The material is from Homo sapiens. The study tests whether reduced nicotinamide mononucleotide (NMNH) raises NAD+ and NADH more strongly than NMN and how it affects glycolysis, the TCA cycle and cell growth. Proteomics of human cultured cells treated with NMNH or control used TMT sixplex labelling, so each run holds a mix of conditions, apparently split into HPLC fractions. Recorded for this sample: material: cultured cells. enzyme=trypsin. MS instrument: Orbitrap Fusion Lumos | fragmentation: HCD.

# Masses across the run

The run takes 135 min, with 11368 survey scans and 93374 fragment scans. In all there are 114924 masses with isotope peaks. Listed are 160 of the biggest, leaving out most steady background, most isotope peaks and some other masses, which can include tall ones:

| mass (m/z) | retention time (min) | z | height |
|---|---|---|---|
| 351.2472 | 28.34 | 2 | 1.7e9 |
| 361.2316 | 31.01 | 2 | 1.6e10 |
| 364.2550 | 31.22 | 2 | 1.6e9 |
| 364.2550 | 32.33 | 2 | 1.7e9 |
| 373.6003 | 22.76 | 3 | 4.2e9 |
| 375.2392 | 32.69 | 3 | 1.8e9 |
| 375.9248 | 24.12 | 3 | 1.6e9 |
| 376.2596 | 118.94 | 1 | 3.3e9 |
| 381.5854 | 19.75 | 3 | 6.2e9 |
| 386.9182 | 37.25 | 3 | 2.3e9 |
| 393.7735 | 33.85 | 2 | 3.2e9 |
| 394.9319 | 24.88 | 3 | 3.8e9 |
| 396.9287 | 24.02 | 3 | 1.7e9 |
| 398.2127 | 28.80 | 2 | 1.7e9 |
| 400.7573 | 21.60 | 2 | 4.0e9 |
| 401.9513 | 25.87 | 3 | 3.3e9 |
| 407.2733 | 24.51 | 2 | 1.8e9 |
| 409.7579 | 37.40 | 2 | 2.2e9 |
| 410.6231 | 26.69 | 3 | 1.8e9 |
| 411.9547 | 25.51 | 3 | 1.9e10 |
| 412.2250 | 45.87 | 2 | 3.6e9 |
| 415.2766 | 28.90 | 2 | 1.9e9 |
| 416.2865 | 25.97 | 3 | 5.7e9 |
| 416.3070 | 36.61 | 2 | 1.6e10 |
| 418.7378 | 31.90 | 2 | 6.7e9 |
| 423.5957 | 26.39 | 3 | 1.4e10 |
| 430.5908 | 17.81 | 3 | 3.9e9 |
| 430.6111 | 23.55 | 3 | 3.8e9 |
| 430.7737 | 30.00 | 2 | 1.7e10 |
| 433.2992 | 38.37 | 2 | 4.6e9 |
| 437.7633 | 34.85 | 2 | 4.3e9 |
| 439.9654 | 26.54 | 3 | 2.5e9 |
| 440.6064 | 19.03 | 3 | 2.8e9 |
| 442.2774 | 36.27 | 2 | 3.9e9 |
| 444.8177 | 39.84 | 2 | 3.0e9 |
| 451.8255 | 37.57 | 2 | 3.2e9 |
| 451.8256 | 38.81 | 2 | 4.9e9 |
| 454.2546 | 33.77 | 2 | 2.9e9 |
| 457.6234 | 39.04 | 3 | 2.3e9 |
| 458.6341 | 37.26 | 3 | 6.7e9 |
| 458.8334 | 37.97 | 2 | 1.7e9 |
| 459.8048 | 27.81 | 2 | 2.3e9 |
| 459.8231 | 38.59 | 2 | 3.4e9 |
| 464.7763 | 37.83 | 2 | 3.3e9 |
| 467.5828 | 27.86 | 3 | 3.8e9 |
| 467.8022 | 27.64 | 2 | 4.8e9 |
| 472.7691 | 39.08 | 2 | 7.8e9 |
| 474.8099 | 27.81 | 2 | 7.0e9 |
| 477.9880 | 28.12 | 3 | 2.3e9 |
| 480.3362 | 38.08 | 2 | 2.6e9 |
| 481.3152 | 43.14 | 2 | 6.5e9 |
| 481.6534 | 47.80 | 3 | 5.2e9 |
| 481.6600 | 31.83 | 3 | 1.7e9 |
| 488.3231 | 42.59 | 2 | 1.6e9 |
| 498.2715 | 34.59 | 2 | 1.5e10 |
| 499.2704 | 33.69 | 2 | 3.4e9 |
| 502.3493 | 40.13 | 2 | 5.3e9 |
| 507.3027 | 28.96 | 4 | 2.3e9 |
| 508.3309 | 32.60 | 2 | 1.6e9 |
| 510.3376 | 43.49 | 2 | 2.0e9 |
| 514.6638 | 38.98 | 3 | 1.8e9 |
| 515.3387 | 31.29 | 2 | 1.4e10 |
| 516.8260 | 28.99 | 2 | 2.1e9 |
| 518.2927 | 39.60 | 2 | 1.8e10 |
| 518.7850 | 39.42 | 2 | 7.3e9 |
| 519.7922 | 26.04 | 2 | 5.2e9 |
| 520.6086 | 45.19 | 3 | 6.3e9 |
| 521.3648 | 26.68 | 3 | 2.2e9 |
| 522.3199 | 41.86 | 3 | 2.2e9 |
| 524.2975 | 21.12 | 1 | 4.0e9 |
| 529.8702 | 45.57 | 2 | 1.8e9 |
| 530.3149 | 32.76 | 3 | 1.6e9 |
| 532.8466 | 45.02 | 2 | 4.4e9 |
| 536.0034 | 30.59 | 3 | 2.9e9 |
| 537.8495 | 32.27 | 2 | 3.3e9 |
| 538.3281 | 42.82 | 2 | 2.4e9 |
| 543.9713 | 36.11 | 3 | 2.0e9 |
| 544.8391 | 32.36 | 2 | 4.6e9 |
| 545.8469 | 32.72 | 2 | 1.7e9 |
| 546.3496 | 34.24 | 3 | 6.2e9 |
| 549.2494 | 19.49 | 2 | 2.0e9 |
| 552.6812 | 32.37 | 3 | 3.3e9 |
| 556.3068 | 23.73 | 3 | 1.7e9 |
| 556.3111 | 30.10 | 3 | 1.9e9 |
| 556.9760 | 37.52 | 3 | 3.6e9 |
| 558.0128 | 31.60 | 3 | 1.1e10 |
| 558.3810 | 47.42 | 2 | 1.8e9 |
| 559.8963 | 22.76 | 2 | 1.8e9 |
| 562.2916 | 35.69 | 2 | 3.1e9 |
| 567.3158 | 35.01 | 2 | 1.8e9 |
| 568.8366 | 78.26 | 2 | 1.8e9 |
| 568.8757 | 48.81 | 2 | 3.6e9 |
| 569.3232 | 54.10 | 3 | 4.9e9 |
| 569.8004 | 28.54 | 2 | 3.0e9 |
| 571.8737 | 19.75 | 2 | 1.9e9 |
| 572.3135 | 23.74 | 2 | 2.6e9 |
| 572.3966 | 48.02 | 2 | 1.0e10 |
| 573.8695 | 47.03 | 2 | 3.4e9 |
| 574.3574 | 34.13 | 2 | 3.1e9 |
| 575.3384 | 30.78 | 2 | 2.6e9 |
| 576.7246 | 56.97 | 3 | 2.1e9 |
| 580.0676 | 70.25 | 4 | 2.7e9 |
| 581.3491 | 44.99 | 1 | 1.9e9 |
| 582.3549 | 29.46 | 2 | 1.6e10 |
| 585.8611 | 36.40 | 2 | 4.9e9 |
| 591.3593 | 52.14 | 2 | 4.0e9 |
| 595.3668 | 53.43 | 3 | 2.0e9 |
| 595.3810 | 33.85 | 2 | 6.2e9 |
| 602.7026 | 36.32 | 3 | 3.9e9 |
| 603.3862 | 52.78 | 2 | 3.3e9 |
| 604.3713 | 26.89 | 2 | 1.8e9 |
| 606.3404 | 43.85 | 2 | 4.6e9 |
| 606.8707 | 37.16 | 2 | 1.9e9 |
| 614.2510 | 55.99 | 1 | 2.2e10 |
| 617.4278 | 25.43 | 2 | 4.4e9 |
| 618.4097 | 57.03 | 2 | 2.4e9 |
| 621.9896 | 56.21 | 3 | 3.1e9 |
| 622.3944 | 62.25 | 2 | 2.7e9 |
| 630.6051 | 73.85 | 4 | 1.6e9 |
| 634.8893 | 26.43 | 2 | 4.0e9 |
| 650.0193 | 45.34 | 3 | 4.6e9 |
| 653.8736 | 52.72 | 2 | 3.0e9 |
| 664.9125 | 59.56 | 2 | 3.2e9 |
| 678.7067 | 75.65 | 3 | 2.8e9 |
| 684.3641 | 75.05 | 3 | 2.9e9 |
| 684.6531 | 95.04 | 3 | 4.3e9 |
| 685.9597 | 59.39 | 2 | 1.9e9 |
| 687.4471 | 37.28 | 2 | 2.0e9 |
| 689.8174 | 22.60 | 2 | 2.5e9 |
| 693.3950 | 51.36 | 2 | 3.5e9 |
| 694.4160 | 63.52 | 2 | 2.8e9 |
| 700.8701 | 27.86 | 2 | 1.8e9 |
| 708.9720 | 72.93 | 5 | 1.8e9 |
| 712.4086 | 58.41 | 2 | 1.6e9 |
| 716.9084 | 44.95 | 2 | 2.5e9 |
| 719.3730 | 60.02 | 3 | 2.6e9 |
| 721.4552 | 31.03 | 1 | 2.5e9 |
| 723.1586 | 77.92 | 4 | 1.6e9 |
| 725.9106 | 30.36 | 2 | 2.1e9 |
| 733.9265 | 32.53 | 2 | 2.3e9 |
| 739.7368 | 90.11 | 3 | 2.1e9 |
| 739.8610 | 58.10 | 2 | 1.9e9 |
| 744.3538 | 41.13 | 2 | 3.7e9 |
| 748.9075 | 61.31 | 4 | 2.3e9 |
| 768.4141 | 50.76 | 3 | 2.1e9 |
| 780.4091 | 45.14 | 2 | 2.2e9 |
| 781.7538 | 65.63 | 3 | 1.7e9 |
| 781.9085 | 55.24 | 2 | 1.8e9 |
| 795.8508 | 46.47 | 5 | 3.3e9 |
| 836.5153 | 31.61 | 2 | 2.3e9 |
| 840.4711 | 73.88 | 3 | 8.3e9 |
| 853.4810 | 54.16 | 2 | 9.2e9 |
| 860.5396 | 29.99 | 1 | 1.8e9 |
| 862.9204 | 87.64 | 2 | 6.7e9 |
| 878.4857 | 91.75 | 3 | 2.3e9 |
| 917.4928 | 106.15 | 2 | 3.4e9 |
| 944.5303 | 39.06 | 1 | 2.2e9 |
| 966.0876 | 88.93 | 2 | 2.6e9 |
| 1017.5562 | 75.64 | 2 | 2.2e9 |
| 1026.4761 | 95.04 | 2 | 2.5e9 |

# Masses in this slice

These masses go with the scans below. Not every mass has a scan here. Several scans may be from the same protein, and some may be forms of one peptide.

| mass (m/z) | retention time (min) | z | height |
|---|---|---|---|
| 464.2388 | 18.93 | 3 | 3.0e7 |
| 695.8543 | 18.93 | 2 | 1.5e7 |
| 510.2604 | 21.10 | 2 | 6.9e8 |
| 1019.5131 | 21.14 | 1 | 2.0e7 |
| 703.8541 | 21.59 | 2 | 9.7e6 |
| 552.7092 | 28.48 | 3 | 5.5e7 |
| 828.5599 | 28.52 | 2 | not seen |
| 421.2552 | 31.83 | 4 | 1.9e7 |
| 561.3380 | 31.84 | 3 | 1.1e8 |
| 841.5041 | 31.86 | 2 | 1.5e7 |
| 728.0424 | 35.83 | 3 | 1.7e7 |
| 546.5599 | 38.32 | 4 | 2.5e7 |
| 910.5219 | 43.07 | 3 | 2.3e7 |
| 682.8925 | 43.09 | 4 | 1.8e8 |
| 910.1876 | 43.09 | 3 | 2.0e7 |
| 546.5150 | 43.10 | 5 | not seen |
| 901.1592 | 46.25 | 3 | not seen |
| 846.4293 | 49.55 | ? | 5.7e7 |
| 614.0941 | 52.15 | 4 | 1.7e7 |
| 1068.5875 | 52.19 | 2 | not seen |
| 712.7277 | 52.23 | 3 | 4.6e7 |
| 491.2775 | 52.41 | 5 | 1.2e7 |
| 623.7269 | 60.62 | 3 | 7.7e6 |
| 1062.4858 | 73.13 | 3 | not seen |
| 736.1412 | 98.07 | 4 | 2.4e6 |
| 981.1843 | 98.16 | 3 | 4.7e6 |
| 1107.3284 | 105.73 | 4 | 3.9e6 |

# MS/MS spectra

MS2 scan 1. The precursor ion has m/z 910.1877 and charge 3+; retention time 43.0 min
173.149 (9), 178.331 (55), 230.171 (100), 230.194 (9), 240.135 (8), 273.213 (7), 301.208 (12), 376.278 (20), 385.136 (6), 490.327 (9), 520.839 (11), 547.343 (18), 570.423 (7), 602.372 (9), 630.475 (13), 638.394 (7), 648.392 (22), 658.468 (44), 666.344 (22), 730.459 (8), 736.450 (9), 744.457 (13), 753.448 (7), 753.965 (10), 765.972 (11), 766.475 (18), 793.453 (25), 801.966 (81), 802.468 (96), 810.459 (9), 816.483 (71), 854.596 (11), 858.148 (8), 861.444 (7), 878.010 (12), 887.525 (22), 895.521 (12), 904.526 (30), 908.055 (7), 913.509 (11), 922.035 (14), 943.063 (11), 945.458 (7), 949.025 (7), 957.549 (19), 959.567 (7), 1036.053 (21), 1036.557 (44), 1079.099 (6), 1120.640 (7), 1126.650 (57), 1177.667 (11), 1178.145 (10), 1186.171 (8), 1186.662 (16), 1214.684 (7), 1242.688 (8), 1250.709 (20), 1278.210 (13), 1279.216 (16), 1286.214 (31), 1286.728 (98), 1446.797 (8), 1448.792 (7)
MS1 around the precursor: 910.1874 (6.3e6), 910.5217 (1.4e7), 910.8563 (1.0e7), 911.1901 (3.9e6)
Putative IDs:
1) (+229.16)-AK(+229.16)PVWYAGRDPAAAPATGNK(+229.16) 0.99
Source protein: 2-oxoglutarate dehydrogenase complex component E1 (OGDH, Q02218)
Identified fragments: 230.17: tag ion; 240.14: internal PAA; 273.21: a1; 301.21: b1; 376.28: y1; 490.33: y2; 520.84: b5++; 547.34: y3; 602.37: b6++; 630.48: a2; 648.39: y4; 658.47: b2; 744.46: b9++; 793.45: b10-NH3++; 801.97: b10++; 802.47: b10++ iso1; 816.48: y6; 854.60: b4; 887.53: y7; 904.53: precursor-NH3+++; 1036.05: y18++; 1036.56: y18++ iso1; 1126.65: y10; 1214.68: y19++

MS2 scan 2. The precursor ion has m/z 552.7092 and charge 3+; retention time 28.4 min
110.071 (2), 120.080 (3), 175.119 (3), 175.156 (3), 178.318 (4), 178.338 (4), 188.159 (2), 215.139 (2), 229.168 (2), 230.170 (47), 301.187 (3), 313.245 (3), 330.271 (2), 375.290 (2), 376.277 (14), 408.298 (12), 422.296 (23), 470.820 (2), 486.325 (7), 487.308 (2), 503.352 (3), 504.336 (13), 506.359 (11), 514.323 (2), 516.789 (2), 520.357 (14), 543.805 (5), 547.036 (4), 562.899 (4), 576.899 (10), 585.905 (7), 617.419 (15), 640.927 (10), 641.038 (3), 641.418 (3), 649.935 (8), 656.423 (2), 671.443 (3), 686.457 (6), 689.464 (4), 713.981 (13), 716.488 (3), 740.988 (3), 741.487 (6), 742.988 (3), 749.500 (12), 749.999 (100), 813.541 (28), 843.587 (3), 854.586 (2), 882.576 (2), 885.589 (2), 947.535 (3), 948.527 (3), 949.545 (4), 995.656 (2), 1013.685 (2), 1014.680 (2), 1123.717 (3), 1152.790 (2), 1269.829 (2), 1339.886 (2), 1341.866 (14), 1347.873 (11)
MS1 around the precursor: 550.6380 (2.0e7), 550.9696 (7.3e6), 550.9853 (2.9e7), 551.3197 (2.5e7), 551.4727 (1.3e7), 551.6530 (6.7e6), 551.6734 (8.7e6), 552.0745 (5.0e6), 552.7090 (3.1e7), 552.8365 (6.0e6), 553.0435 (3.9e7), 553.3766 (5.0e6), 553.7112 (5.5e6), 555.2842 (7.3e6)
Putative IDs:
1) K(+229.16)QK(+229.16)PVLQK(+229.16) 0.55
2) (+229.16)-KQK(+229.16)PVLQK(+229.16) 0.45
Source protein: 2-oxoglutarate dehydrogenase complex component E1 (OGDH, Q02218)
Identified fragments under the best match: 230.17: tag ion; 330.27: a1; 376.28: y1; 422.30: b3++; 470.82: b4++; 486.33: b2; 487.31: y2-NH3; 504.34: y2; 520.36: b5++; 547.04: precursor-NH3+++; 576.90: b6++; 585.91: y6++; 617.42: y3; 640.93: b7++; 641.42: y7-NH3++; 649.94: y7++; 716.49: y4; 813.54: y5; 843.59: b3; 1152.79: b6

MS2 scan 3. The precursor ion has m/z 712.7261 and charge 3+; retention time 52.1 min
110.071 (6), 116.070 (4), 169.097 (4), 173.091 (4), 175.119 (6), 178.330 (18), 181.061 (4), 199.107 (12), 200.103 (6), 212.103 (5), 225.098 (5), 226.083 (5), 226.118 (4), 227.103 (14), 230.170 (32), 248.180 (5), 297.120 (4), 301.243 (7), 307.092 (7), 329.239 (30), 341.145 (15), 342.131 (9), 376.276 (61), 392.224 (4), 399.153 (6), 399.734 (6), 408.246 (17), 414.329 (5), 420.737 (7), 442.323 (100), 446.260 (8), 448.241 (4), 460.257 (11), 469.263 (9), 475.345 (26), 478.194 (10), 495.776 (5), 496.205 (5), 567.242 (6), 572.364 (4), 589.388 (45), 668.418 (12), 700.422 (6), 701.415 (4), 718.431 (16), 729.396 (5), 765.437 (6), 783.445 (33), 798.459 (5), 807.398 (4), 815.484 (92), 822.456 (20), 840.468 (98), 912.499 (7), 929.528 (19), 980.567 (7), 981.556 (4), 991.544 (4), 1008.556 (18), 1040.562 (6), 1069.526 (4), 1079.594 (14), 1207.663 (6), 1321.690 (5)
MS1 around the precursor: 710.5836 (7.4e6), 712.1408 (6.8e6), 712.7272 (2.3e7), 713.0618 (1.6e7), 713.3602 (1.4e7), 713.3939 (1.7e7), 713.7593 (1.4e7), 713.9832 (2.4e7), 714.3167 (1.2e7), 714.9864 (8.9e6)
Putative IDs:
1) (+229.16)-VIPEDGPAAQNPENVK(+229.16) 0.99
Source protein: 2-oxoglutarate dehydrogenase complex component E1 (OGDH, Q02218)
Identified fragments: 169.10: internal PA; 199.11: internal PE-CO; 200.10: internal AQ; 212.10: internal NP; 226.12: internal GPA; 227.10: internal PE; 230.17: tag ion; 301.24: a1; 329.24: b1; 341.15: internal NPE; 342.13: internal PED; 376.28: y1; 399.15: internal PEDG; 399.73: y5-NH3++; 408.25: y5++; 414.33: a2; 442.32: b2; 475.35: y2; 496.21: internal PEDGP; 567.24: internal PEDGPA; 572.36: y3-NH3; 589.39: y3; 668.42: b4; 700.42: y4-H2O; 718.43: y4; 765.44: b5-H2O; 783.45: b5; 798.46: y5-NH3; 815.48: y5; 822.46: b6-H2O; 840.47: b6; 912.50: y6-NH3; 929.53: y6; 980.57: a8; 1008.56: b8; 1040.56: y7-NH3; 1079.59: b9; 1207.66: b10; 1321.69: b11

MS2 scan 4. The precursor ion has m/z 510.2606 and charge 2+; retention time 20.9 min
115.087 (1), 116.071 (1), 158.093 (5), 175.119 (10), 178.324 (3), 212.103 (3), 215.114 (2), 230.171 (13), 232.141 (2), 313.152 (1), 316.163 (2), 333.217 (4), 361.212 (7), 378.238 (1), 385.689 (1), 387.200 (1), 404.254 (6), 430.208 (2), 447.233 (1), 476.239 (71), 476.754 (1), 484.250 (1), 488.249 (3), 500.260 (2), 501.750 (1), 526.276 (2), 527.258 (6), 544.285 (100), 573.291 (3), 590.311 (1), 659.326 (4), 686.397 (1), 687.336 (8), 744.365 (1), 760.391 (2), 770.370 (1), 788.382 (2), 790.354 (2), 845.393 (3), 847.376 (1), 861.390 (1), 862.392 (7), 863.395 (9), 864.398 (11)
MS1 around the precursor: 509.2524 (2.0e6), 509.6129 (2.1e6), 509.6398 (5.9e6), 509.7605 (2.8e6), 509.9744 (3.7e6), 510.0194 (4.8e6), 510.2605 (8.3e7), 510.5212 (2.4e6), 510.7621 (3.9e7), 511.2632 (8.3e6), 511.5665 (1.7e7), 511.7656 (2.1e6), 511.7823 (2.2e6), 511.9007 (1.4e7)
Putative IDs:
1) (+229.16)-MDPNTGR 0.99
Source protein: Heterogeneous nuclear ribonucleoprotein A/B (HNRNPAB, Q99729)
Identified fragments: 158.09: y1-NH3; 175.12: y1; 212.10: internal PN; 215.11: y2-NH3; 230.17: tag ion; 232.14: y2; 313.15: internal PNT; 316.16: y3-NH3; 333.22: a1; 361.21: b1; 430.21: y4-NH3; 447.23: y4; 476.24: b2; 501.75: precursor-NH3++; 526.28: y5-H2O; 527.26: y5-NH3; 544.29: y5; 573.29: b3; 687.34: b4; 760.39: a5; 770.37: b5-H2O; 788.38: b5

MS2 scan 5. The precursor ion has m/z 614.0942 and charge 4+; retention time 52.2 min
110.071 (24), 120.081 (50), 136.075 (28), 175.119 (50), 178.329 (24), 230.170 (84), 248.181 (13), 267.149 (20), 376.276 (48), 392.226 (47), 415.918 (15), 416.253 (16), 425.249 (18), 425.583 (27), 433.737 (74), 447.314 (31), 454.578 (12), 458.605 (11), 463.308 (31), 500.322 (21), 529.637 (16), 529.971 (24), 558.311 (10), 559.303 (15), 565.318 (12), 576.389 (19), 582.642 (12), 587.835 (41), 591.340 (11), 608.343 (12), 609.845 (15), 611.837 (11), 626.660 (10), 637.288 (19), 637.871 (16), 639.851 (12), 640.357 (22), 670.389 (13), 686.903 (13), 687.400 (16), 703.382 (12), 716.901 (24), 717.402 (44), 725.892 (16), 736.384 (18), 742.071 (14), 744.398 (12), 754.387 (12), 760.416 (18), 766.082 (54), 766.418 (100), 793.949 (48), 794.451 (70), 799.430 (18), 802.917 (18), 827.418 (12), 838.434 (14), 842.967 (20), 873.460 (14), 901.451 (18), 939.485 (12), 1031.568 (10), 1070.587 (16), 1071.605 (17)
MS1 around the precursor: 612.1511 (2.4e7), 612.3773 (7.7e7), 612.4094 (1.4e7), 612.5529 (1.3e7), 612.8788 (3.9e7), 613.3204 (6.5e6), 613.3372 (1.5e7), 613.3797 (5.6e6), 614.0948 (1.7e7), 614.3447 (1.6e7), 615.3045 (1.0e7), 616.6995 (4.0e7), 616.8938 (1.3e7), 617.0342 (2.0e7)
Putative IDs:
1) (+229.16)-STFHK(+229.16)DVVVDLVC(+57.02)YRR isolated at M+1 0.75
Source protein: 2-oxoglutarate dehydrogenase complex component E1 (OGDH, Q02218), if the peptide is right
Identified fragments: 110.07: H immonium; 120.08: F immonium; 136.08: Y immonium; 175.12: y1; 230.17: tag ion; 392.23: b6+++; 425.25: b7+++; 425.58: b7+++ iso1; 433.74: y6++; 529.64: b10+++; 529.97: b10+++ iso1; 565.32: b3; 587.84: b6++; 637.29: y4-NH3; 639.85: y10++; 640.36: y10++ iso1; 686.90: b8++; 687.40: b8++ iso1; 793.95: b10++; 794.45: b10++ iso1

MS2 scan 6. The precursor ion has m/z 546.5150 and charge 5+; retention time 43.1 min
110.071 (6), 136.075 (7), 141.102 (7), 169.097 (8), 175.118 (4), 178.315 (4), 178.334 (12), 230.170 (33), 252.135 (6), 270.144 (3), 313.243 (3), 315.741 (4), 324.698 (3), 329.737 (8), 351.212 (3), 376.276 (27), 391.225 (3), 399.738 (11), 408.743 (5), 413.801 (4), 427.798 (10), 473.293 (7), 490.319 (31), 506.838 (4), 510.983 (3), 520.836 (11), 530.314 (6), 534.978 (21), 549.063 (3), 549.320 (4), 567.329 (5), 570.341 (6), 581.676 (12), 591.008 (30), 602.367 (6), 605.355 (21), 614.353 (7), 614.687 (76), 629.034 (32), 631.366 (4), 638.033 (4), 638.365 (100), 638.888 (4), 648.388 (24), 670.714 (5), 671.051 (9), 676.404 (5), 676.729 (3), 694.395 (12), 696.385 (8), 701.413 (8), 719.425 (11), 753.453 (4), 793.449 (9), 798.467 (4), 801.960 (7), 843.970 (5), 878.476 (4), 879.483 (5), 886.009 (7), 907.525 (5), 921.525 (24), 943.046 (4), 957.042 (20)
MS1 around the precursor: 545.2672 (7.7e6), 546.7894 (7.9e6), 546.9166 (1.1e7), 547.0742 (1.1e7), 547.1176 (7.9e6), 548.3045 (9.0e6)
The same neutral mass as scan 1, in a different charge state and at about the same time. Shared peaks include scan 1's b5++, b6++, b10++, y1, y2 and y4.
Putative IDs:
1) (+229.16)-AK(+229.16)PVWYAGRDPAAAPATGNK(+229.16) 0.99
Source protein: 2-oxoglutarate dehydrogenase complex component E1 (OGDH, Q02218)
Identified fragments: 136.08: Y immonium; 141.10: internal PA-CO; 169.10: internal PA; 230.17: tag ion; 252.14: internal PAT-H2O; 270.14: internal PAT; 324.70: y4++; 329.74: b2++; 351.21: y5-H2O++; 376.28: y1; 399.74: y6-H2O++; 408.74: y6++; 427.80: b4++; 473.29: y2-NH3; 490.32: y2; 520.84: b5++; 530.31: y3-NH3; 534.98: b10+++; 567.33: b11+++; 591.01: b12+++; 602.37: b6++; 614.69: b13+++; 631.37: y4-NH3; 638.37: b14+++; 648.39: y4; 670.71: b15+++; 671.05: b15+++ iso1; 694.40: b16+++; 701.41: y5-H2O; 719.43: y5; 793.45: b10-NH3++; 798.47: y6-H2O; 801.96: b10++; 886.01: b12++; 921.53: b13++; 957.04: b14++

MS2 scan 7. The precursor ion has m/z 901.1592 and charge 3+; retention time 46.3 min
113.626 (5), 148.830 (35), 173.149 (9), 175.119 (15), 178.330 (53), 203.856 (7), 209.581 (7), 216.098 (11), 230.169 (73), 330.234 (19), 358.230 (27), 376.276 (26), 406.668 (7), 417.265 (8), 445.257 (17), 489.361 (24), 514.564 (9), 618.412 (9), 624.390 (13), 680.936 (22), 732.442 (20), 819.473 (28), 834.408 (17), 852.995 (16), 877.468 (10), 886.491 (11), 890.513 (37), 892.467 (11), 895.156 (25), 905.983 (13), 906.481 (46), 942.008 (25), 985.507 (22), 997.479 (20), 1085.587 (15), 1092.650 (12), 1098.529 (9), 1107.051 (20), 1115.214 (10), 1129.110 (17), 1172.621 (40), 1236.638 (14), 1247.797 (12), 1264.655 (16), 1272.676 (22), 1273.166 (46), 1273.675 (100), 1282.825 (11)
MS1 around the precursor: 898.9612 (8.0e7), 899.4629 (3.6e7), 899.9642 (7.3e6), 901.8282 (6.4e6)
Putative IDs:
1) (+229.16)-QSSSTNYTNELK(+229.16)ASGGEIK(+229.16) 0.99
Source protein: LIM domain and actin-binding protein 1 (LIMA1, Q9UHB6)
Identified fragments: 216.10: internal TN; 230.17: tag ion; 330.23: a1; 358.23: b1; 376.28: y1; 417.27: a2; 445.26: b2; 489.36: y2; 618.41: y3; 624.39: y8++; 680.94: y9++; 732.44: y5; 819.47: y6; 834.41: b6; 853.00: y12++; 890.51: y7; 895.16: precursor-H2O+++; 906.48: b12++; 942.01: b13++; 985.51: b14++; 997.48: b7; 1085.59: y16++; 1098.53: b8; 1107.05: b17++; 1129.11: y17++; 1172.62: y18++; 1247.80: y8

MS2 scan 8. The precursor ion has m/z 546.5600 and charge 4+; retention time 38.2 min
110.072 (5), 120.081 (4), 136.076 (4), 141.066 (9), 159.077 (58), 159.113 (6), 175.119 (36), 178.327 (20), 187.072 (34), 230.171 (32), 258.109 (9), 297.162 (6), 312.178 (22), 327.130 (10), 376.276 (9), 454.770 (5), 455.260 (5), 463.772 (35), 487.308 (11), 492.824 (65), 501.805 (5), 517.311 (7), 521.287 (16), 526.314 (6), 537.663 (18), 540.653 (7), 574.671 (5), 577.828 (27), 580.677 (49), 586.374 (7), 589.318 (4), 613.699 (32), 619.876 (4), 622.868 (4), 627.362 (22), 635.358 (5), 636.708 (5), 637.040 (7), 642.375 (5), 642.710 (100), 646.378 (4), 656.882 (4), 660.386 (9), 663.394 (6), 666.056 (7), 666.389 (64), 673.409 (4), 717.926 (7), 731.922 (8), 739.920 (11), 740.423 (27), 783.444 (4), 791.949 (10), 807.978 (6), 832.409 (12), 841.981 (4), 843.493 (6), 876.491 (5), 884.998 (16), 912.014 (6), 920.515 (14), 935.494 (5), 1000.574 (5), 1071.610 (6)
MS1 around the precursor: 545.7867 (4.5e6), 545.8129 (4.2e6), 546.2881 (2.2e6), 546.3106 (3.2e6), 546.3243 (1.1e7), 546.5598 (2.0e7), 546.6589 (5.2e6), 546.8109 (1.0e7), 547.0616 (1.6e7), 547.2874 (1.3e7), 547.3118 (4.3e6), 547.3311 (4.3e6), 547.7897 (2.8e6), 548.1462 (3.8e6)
Putative IDs:
1) DAASVEK(+229.16)VLDQK(+229.16)EHR 0.99
Source protein: Heterogeneous nuclear ribonucleoprotein A/B (HNRNPAB, Q99729)
Identified fragments: 110.07: H immonium; 159.08: a2; 175.12: y1; 187.07: b2; 230.17: tag ion; 258.11: b3; 312.18: y2; 327.13: b4-H2O; 454.77: y5-H2O++; 455.26: y5-NH3++; 463.77: y5++; 487.31: internal EK(+229.16); 521.29: y6++; 537.66: y9+++; 577.83: y7++; 580.68: y10+++; 586.37: internal VEK(+229.16); 613.70: y11+++; 627.36: y8++; 642.71: y12+++; 666.39: y13+++; 673.41: internal SVEK(+229.16)

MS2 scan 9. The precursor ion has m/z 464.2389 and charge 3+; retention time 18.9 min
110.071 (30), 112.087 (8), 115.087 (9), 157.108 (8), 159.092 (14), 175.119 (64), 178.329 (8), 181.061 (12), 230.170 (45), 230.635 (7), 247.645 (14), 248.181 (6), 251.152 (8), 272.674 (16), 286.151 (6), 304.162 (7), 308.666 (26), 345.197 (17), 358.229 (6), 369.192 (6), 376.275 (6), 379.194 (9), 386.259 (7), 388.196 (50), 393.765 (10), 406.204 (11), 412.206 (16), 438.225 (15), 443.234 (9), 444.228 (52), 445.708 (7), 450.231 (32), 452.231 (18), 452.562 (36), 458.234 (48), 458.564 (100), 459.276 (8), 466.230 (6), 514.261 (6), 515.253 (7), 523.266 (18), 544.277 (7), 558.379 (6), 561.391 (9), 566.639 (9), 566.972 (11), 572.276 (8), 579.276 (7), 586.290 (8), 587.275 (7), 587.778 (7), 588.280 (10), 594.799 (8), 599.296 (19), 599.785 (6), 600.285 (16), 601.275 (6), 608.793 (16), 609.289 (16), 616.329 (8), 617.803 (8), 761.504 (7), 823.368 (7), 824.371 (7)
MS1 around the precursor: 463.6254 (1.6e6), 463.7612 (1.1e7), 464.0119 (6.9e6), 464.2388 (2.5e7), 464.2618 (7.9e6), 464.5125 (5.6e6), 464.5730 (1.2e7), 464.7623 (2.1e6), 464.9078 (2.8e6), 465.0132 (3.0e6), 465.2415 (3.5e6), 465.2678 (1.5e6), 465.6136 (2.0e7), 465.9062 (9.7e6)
Putative IDs:
1) (+229.16)-DRDWERER 0.99
Source protein: Band 4.1-like protein 1 (EPB41L1, Q9H4G0)
Identified fragments: 112.09: R-NH3 immonium; 157.11: y1-H2O; 159.09: W immonium; 175.12: y1; 230.17: tag ion; 230.64: y3++; 251.15: b2++; 286.15: y2-H2O; 304.16: y2; 308.67: b3++; 345.20: b1; 379.19: y5-H2O++; 388.20: y5++; 443.23: y3-NH3; 445.71: y6++; 458.23: precursor-H2O+++; 458.56: precursor-NH3+++; 466.23: b5++; 515.25: y7-NH3++; 544.28: b6++; 572.28: y4-NH3; 599.30: b3-NH3; 600.29: b7-NH3++; 601.28: internal WERE; 608.79: b7++; 609.29: b7++ iso1; 616.33: b3

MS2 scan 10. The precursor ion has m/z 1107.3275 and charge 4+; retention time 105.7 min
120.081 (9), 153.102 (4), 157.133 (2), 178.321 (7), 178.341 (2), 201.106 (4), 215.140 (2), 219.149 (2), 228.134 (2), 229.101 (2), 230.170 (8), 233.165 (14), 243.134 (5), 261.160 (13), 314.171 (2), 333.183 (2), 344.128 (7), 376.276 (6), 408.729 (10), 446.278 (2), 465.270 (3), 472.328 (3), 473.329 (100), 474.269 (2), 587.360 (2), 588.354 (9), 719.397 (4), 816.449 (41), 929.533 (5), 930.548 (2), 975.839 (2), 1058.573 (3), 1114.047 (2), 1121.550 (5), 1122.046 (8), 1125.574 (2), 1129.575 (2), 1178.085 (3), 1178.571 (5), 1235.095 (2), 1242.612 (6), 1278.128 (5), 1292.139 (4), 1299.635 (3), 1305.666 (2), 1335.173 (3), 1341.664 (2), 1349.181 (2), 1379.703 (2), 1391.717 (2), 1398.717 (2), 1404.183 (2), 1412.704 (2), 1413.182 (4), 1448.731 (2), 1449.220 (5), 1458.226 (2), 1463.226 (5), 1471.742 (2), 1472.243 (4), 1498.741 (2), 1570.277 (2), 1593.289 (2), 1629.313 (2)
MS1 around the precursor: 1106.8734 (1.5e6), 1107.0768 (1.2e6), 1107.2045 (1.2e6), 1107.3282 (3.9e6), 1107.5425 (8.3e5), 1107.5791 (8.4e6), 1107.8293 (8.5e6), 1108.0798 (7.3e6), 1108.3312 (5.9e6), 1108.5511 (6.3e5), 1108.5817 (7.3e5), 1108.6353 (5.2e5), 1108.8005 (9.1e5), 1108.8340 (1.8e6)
Putative IDs:
1) IFVGGLNPEATEEK(+229.16)IREYFGEFGEIEAIELPMDPK(+229.16) 0.90
Source protein: a variant or close relative of Heterogeneous nuclear ribonucleoprotein A/B (HNRNPAB, Q99729)
Identified fragments: 120.08: F immonium; 201.11: internal PM-CO; 215.14: internal EI-CO; 228.13: internal LN; 229.10: internal PM; 230.17: tag ion; 233.17: a2; 243.13: internal EI; 261.16: b2; 314.17: internal IEA; 344.13: internal PMD; 376.28: y1; 408.73: y5++; 446.28: a5; 465.27: y6++; 473.33: y2; 474.27: b5; 587.36: b6; 588.35: y3; 719.40: y4; 816.45: y5; 929.53: y6; 1058.57: y7; 1398.72: b23-NH3++; 1463.23: b24-NH3++; 1471.74: b24++; 1472.24: b24++ iso1

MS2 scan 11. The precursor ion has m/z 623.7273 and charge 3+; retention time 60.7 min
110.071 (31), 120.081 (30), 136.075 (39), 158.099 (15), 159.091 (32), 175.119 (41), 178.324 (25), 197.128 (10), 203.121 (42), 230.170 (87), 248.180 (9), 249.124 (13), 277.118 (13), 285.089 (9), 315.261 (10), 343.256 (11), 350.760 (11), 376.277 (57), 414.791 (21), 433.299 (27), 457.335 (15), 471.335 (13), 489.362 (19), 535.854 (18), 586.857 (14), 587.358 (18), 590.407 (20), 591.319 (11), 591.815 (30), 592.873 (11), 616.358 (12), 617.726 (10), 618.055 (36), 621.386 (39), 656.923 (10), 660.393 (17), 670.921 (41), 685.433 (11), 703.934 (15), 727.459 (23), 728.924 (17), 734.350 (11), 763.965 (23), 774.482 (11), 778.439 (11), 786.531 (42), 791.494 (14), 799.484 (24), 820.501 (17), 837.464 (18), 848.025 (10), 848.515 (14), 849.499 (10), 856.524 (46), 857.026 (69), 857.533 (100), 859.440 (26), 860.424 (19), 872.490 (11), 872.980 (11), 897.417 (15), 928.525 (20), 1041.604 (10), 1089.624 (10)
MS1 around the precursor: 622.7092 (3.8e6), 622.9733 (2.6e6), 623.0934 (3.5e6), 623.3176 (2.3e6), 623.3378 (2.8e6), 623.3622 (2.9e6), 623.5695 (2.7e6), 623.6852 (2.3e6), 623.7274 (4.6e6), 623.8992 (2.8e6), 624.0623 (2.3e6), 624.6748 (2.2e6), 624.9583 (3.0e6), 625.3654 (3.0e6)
Putative IDs:
1) (+229.16)-IK(+229.16)QLENGVLQIR 0.99
Source protein: Roundabout homolog 1 (ROBO1, Q9Y6N7)
Identified fragments: 175.12: y1; 230.17: tag ion; 315.26: a1; 343.26: b1; 350.76: b2++; 414.79: b3++; 471.34: b4++; 535.85: b5++; 592.87: b6++; 617.73: precursor-H2O+++; 618.06: precursor-NH3+++; 621.39: b7++; 670.92: b8++; 685.43: y6; 727.46: b9++; 763.97: y11++; 791.49: b10++; 799.48: y7; 848.03: b11++; 928.53: y8; 1041.60: y9

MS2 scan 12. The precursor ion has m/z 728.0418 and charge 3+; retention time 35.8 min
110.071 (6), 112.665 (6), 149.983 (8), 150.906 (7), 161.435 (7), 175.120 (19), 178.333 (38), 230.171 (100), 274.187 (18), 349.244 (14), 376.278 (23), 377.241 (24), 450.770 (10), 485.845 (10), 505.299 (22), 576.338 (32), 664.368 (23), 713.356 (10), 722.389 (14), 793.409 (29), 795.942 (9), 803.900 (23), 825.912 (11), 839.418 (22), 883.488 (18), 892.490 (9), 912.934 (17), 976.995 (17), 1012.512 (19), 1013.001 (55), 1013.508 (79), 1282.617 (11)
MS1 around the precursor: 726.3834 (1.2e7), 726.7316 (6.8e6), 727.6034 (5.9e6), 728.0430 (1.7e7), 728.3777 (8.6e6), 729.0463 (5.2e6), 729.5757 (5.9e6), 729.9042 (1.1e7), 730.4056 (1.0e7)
Putative IDs:
1) (+229.16)-FQAPARETC(+57.02)VEC(+57.02)QK(+229.16) 0.99
Source protein: LIM domain and actin-binding protein 1 (LIMA1, Q9UHB6)
Identified fragments: 230.17: tag ion; 349.24: a1; 376.28: y1; 377.24: b1; 450.77: b6++; 505.30: b2; 576.34: b3; 664.37: y3; 793.41: y4; 803.90: y11++; 839.42: y12++; 892.49: y5; 1282.62: y8

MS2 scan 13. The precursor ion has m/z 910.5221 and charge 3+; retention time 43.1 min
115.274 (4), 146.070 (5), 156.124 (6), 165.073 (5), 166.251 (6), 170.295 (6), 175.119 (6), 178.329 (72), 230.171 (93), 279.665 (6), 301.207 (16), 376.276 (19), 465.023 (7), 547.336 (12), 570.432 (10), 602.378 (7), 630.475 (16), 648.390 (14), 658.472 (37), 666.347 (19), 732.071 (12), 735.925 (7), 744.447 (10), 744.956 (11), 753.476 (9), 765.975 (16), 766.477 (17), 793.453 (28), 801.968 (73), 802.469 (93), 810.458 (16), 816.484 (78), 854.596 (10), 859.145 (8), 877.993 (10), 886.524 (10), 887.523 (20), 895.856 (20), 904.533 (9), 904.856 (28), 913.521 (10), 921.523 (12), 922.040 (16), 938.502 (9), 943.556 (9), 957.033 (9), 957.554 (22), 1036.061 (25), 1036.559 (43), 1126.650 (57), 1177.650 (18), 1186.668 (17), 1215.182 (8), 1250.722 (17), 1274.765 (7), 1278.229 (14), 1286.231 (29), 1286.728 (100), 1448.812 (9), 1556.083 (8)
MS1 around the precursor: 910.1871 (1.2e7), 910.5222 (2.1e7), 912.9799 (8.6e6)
Putative IDs:
1) (+229.16)-AK(+229.16)PVWYAGRDPAAAPATGNK(+229.16) isolated at M+1 0.99
Source protein: 2-oxoglutarate dehydrogenase complex component E1 (OGDH, Q02218)
Identified fragments: 230.17: tag ion; 301.21: b1; 376.28: y1; 547.34: y3; 602.38: b6++; 630.48: a2; 648.39: y4; 658.47: b2; 735.93: b9-NH3++; 744.45: b9++; 744.96: b9++ iso1; 793.45: b10-NH3++; 801.97: b10++; 802.47: b10++ iso1; 816.48: y6; 854.60: b4; 887.52: y7; 921.52: b13++; 957.03: b14++; 1036.06: y18++; 1036.56: y18++ iso1; 1126.65: y10; 1274.77: b7

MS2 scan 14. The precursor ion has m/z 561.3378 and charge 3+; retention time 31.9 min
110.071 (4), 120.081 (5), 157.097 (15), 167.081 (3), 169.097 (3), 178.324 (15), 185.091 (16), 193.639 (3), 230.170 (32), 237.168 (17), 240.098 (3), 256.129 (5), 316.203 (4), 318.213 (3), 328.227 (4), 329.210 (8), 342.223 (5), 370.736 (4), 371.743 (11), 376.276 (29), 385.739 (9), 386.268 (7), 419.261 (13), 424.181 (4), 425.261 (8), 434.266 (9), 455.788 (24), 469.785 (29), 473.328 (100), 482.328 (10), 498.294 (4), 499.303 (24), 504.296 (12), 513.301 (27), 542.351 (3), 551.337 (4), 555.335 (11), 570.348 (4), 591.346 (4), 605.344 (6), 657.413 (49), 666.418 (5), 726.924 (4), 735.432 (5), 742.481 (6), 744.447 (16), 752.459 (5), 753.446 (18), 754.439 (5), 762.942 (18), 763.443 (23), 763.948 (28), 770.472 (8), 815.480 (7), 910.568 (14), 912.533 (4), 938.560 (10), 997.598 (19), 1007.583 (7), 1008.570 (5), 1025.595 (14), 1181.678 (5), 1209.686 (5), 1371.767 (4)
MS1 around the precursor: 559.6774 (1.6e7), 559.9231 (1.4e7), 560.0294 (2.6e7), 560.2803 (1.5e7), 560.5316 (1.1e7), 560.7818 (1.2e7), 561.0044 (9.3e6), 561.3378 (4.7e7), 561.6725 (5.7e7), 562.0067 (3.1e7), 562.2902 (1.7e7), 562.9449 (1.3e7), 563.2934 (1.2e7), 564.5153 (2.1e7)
Putative IDs:
1) (+229.16)-RLPSSPASPSPK(+229.16) 0.99
Source protein: Band 4.1-like protein 1 (EPB41L1, Q9H4G0)
Identified fragments: 157.10: internal PS-CO; 167.08: internal PS-H2O; 169.10: internal PA; 185.09: internal PS; 193.64: b1++; 230.17: tag ion; 237.17: y2++; 256.13: internal SPA; 329.21: y4++; 342.22: b4++; 376.28: y1; 385.74: b5++; 386.27: b1; 425.26: b6-H2O++; 434.27: b6++; 469.79: b7++; 473.33: y2; 482.33: b2-NH3; 504.30: b8-H2O++; 513.30: b8++; 542.35: y3-H2O; 555.34: precursor-H2O+++; 605.34: b10++; 657.41: y4; 666.42: b4-NH3; 742.48: a5; 744.45: y5; 752.46: b5-H2O; 753.45: b5-NH3; 770.47: b5; 815.48: y6; 910.57: a7; 912.53: y7; 938.56: b7; 997.60: a8; 1007.58: b8-H2O; 1008.57: b8-NH3; 1025.60: b8; 1181.68: a10; 1209.69: b10

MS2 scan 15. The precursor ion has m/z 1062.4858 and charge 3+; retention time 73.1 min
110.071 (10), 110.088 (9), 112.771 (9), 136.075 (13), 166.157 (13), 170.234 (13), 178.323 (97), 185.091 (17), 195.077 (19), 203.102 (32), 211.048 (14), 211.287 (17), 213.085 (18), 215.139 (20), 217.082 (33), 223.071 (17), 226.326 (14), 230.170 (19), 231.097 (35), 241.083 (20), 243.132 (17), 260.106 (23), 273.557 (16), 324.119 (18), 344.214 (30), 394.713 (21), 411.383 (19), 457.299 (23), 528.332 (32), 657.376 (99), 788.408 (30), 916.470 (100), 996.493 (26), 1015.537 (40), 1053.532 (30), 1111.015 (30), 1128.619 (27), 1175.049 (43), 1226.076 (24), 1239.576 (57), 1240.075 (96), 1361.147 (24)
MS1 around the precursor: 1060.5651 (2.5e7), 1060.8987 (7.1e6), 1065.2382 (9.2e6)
Putative IDs:
1) (+229.16)-NIAEMQVLGGYERGEDNNEELEETES isolated at M+1 0.90
Source protein: Roundabout homolog 1 (ROBO1, Q9Y6N7)
Identified fragments: 136.08: Y immonium; 203.10: internal ET-CO; 213.09: internal ET-H2O; 215.14: internal EL-CO; 217.08: y2-H2O; 230.17: tag ion; 231.10: internal ET; 243.13: internal EL; 260.11: internal MQ; 344.21: b1; 457.30: b2; 528.33: b3; 657.38: b4; 788.41: b5; 916.47: b6; 996.49: b16++; 1015.54: b7; 1128.62: b8; 1175.05: b19++; 1239.58: b20++; 1240.08: b20++ iso1

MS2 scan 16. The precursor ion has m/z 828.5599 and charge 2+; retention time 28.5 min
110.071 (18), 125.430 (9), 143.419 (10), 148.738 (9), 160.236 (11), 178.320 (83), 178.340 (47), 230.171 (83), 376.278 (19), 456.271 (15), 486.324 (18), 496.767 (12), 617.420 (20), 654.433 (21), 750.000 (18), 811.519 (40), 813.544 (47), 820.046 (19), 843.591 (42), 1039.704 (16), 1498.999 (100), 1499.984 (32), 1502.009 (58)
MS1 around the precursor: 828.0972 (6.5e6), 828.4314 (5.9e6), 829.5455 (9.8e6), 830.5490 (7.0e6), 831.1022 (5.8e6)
Putative IDs:
1) K(+229.16)QK(+229.16)PVLQK(+229.16) 0.50
Source protein: 2-oxoglutarate dehydrogenase complex component E1 (OGDH, Q02218), if the peptide is right
Identified fragments: 230.17: tag ion; 376.28: y1; 486.32: b2; 617.42: y3; 813.54: y5; 820.05: precursor-NH3++; 843.59: b3; 1039.70: b5

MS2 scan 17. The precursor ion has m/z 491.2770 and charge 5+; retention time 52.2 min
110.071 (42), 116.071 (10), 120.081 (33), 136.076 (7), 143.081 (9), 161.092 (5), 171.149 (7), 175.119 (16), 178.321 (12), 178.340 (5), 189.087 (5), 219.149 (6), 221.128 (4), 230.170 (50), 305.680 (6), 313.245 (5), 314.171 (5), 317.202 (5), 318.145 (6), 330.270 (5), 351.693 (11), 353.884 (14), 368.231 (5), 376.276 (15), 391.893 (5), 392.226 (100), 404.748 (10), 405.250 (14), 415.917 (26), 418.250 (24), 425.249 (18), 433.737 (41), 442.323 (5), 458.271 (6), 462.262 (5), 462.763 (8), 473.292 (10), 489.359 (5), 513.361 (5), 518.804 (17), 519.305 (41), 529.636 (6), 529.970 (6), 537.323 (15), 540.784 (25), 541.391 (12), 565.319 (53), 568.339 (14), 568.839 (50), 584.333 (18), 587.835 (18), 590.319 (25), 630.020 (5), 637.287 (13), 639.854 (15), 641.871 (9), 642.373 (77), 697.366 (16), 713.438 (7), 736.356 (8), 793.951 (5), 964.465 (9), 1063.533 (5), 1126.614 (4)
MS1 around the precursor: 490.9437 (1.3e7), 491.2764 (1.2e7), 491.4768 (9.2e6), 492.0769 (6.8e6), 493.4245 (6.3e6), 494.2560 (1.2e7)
Putative IDs:
1) (+229.16)-STFHK(+229.16)DVVVDLVC(+57.02)YRR 0.99
Source protein: 2-oxoglutarate dehydrogenase complex component E1 (OGDH, Q02218)
Identified fragments: 110.07: H immonium; 120.08: F immonium; 136.08: Y immonium; 175.12: y1; 230.17: tag ion; 314.17: internal DVV; 317.20: b1; 351.69: b4++; 353.88: b5+++; 392.23: b6+++; 418.25: b2; 425.25: b7+++; 433.74: y6++; 458.27: b8+++; 473.29: internal K(+229.16)D; 529.64: b10+++; 529.97: b10+++ iso1; 537.32: a3; 540.78: y8++; 565.32: b3; 584.33: y12+++; 587.84: b6++; 590.32: y9++; 630.02: y13+++; 637.29: y4-NH3; 639.85: y10++; 697.37: y11++; 736.36: y5-NH3; 793.95: b10++; 964.47: y7-NH3; 1063.53: y8-NH3

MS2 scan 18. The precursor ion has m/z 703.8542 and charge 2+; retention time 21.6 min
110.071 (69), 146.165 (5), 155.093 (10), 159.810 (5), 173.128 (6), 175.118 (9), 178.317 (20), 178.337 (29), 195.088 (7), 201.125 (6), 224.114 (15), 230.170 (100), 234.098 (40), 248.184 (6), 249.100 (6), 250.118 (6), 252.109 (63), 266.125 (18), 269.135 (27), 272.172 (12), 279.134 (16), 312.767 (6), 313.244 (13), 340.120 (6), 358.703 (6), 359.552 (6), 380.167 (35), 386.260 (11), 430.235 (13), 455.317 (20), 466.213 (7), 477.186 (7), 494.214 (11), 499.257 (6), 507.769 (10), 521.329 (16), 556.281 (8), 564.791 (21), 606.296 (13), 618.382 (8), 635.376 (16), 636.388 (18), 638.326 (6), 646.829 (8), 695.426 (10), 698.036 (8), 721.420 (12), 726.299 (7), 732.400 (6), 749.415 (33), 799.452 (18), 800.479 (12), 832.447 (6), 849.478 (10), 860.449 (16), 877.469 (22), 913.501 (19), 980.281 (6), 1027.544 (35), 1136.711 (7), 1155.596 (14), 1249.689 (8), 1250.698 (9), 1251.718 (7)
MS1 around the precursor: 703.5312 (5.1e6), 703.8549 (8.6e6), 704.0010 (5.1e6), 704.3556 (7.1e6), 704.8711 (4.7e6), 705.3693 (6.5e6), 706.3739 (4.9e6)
Putative IDs:
1) GGHQNNYK(+229.16)PY 0.99
Source protein: Heterogeneous nuclear ribonucleoprotein A/B (HNRNPAB, Q99729)
Identified fragments: 110.07: H immonium; 224.11: a3; 230.17: tag ion; 234.10: b3-H2O; 252.11: b3; 279.13: y2; 380.17: b4; 466.21: a5; 477.19: b5-NH3; 494.21: b5; 556.28: b8-NH3++; 564.79: b8++; 618.38: y3-H2O; 635.38: internal NYK(+229.16); 636.39: y3; 638.33: y8-NH3++; 646.83: y8++; 749.42: internal NNYK(+229.16); 799.45: y4; 913.50: y5; 1027.54: y6; 1155.60: y7

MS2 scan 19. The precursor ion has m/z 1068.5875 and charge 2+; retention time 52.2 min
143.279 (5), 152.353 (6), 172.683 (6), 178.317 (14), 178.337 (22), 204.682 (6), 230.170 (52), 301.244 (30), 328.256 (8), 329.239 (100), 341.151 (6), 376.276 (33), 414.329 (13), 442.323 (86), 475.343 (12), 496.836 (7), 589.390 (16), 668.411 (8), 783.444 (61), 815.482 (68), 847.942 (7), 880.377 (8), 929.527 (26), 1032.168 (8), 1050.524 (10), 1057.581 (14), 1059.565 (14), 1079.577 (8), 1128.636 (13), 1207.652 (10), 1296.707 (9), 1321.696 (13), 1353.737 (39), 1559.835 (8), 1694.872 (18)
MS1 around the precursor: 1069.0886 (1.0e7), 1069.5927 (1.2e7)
Same neutral mass as scan 3, at another charge and at about the same time. Recurring here: scan 3's b9, b10, b11, y1, y2, y3, y5 and y6.
Putative IDs:
1) (+229.16)-VIPEDGPAAQNPENVK(+229.16) 0.99
Source protein: 2-oxoglutarate dehydrogenase complex component E1 (OGDH, Q02218)
Identified fragments: 230.17: tag ion; 301.24: a1; 329.24: b1; 376.28: y1; 414.33: a2; 442.32: b2; 475.34: y2; 589.39: y3; 668.41: b4; 783.44: b5; 815.48: y5; 847.94: y14++; 929.53: y6; 1057.58: y7; 1059.57: precursor-H2O++; 1079.58: b9; 1128.64: y8; 1207.65: b10; 1296.71: y10; 1321.70: b11; 1353.74: y11; 1694.87: y14

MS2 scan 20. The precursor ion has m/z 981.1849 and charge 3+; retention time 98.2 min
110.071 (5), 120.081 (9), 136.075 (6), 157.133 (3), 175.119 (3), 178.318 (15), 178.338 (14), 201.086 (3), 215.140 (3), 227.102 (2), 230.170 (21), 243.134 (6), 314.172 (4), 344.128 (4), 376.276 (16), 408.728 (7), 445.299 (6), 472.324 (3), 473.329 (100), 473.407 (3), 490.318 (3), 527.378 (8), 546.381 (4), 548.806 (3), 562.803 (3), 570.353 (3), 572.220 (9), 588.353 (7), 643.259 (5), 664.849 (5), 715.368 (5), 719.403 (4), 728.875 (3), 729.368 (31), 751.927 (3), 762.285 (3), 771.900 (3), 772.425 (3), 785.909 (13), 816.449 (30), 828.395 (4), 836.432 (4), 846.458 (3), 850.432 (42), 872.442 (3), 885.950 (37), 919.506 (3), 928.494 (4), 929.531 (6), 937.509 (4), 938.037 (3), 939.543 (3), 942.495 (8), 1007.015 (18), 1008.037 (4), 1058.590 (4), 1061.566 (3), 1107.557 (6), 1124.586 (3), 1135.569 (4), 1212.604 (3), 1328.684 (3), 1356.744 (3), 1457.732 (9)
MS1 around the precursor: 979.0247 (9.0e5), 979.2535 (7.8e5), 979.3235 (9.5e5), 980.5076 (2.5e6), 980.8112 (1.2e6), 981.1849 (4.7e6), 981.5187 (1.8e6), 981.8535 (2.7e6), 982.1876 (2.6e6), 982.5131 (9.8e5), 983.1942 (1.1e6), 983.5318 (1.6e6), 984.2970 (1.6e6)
Compared with scan 10, this peptide measures about 1484.75 Da lighter. Recurring here: that scan's y1, y2, y3, y4, y5, y5++, y6 and y7. Shifted by that mass, divided by the ion's charge: that scan's b24++ to 729.37 (b10++ here).
Putative IDs:
1) (+229.16)-IREYFGEFGEIEAIELPMDPK(+229.16) 0.99
Source protein: Heterogeneous nuclear ribonucleoprotein A/B (HNRNPAB, Q99729)
Identified fragments: 120.08: F immonium; 136.08: Y immonium; 201.09: internal EA; 215.14: internal EI-CO; 230.17: tag ion; 243.13: internal EI; 314.17: internal IEA; 344.13: internal PMD; 376.28: y1; 408.73: y5++; 473.33: y2; 562.80: b7++; 570.35: y3-H2O; 588.35: y3; 664.85: b9++; 719.40: y4; 729.37: b10++; 785.91: b11++; 816.45: y5; 850.43: b12++; 885.95: b13++; 929.53: y6; 942.50: b14++; 1007.02: b15++; 1058.59: y7; 1107.56: b7-NH3; 1124.59: b7; 1328.68: b9; 1457.73: b10

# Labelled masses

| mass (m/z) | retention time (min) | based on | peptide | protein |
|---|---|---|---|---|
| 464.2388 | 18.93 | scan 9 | (+229.16)-DRDWERER | EPB41L1 |
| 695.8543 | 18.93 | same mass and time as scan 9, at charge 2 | (+229.16)-DRDWERER | EPB41L1 |
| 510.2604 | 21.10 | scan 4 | (+229.16)-MDPNTGR | HNRNPAB |
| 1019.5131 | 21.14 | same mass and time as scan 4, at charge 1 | (+229.16)-MDPNTGR | HNRNPAB |
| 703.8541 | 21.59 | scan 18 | GGHQNNYK(+229.16)PY | HNRNPAB |
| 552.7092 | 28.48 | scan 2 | K(+229.16)QK(+229.16)PVLQK(+229.16) (site uncertain) | OGDH |
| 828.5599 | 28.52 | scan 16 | K(+229.16)QK(+229.16)PVLQK(+229.16) (uncertain) | OGDH, if the peptide is right |
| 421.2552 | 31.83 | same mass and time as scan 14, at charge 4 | (+229.16)-RLPSSPASPSPK(+229.16) | EPB41L1 |
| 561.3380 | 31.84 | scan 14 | (+229.16)-RLPSSPASPSPK(+229.16) | EPB41L1 |
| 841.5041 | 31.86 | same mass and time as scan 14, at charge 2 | (+229.16)-RLPSSPASPSPK(+229.16) | EPB41L1 |
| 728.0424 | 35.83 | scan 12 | (+229.16)-FQAPARETC(+57.02)VEC(+57.02)QK(+229.16) | LIMA1 |
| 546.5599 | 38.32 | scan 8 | DAASVEK(+229.16)VLDQK(+229.16)EHR | HNRNPAB |
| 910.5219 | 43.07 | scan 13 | (+229.16)-AK(+229.16)PVWYAGRDPAAAPATGNK(+229.16) isolated at M+1 | OGDH |
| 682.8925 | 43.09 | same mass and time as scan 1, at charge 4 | (+229.16)-AK(+229.16)PVWYAGRDPAAAPATGNK(+229.16) | OGDH |
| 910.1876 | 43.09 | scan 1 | (+229.16)-AK(+229.16)PVWYAGRDPAAAPATGNK(+229.16) | OGDH |
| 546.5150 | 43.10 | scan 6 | (+229.16)-AK(+229.16)PVWYAGRDPAAAPATGNK(+229.16) | OGDH |
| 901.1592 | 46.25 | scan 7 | (+229.16)-QSSSTNYTNELK(+229.16)ASGGEIK(+229.16) | LIMA1 |
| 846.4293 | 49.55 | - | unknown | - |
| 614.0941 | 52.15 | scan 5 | (+229.16)-STFHK(+229.16)DVVVDLVC(+57.02)YRR isolated at M+1 (uncertain) | OGDH, if the peptide is right |
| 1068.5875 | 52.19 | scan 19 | (+229.16)-VIPEDGPAAQNPENVK(+229.16) | OGDH |
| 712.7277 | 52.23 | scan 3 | (+229.16)-VIPEDGPAAQNPENVK(+229.16) | OGDH |
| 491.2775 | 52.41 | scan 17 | (+229.16)-STFHK(+229.16)DVVVDLVC(+57.02)YRR | OGDH |
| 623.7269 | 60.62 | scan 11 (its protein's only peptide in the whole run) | (+229.16)-IK(+229.16)QLENGVLQIR | ROBO1 (rests on one peptide) |
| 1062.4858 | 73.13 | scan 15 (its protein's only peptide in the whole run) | (+229.16)-NIAEMQVLGGYERGEDNNEELEETES isolated at M+1 | ROBO1 (rests on one peptide) |
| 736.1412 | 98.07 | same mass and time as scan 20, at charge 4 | (+229.16)-IREYFGEFGEIEAIELPMDPK(+229.16) | HNRNPAB |
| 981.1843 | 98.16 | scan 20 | (+229.16)-IREYFGEFGEIEAIELPMDPK(+229.16) | HNRNPAB |
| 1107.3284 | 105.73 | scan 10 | IFVGGLNPEATEEK(+229.16)IREYFGEFGEIEAIELPMDPK(+229.16) | a variant or close relative of HNRNPAB |

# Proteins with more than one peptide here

- Scans 1, 2, 3, 6, 13, 17 and 19: 4 peptides of 2-oxoglutarate dehydrogenase complex component E1 (OGDH, Q02218). These scans cover residues 495-510, 532-539, 884-899 and 980-999 of its 1023 residues. Scans 5 and 16 may belong here too.
- Scans 4, 8, 10, 18 and 20: 5 peptides of Heterogeneous nuclear ribonucleoprotein A/B (HNRNPAB, Q99729) or of its close relatives.
- Scans 7 and 12: 2 peptides of LIM domain and actin-binding protein 1 (LIMA1, Q9UHB6). These scans cover residues 281-299 and 382-395 of its 759 residues.
- Scans 9 and 14: 2 peptides of Band 4.1-like protein 1 (EPB41L1, Q9H4G0). These scans cover residues 529-548 of its 881 residues.
- Scans 11 and 15: 2 peptides of Roundabout homolog 1 (ROBO1, Q9Y6N7). These scans cover residues 502-513 and 1626-1651 of its 1651 residues.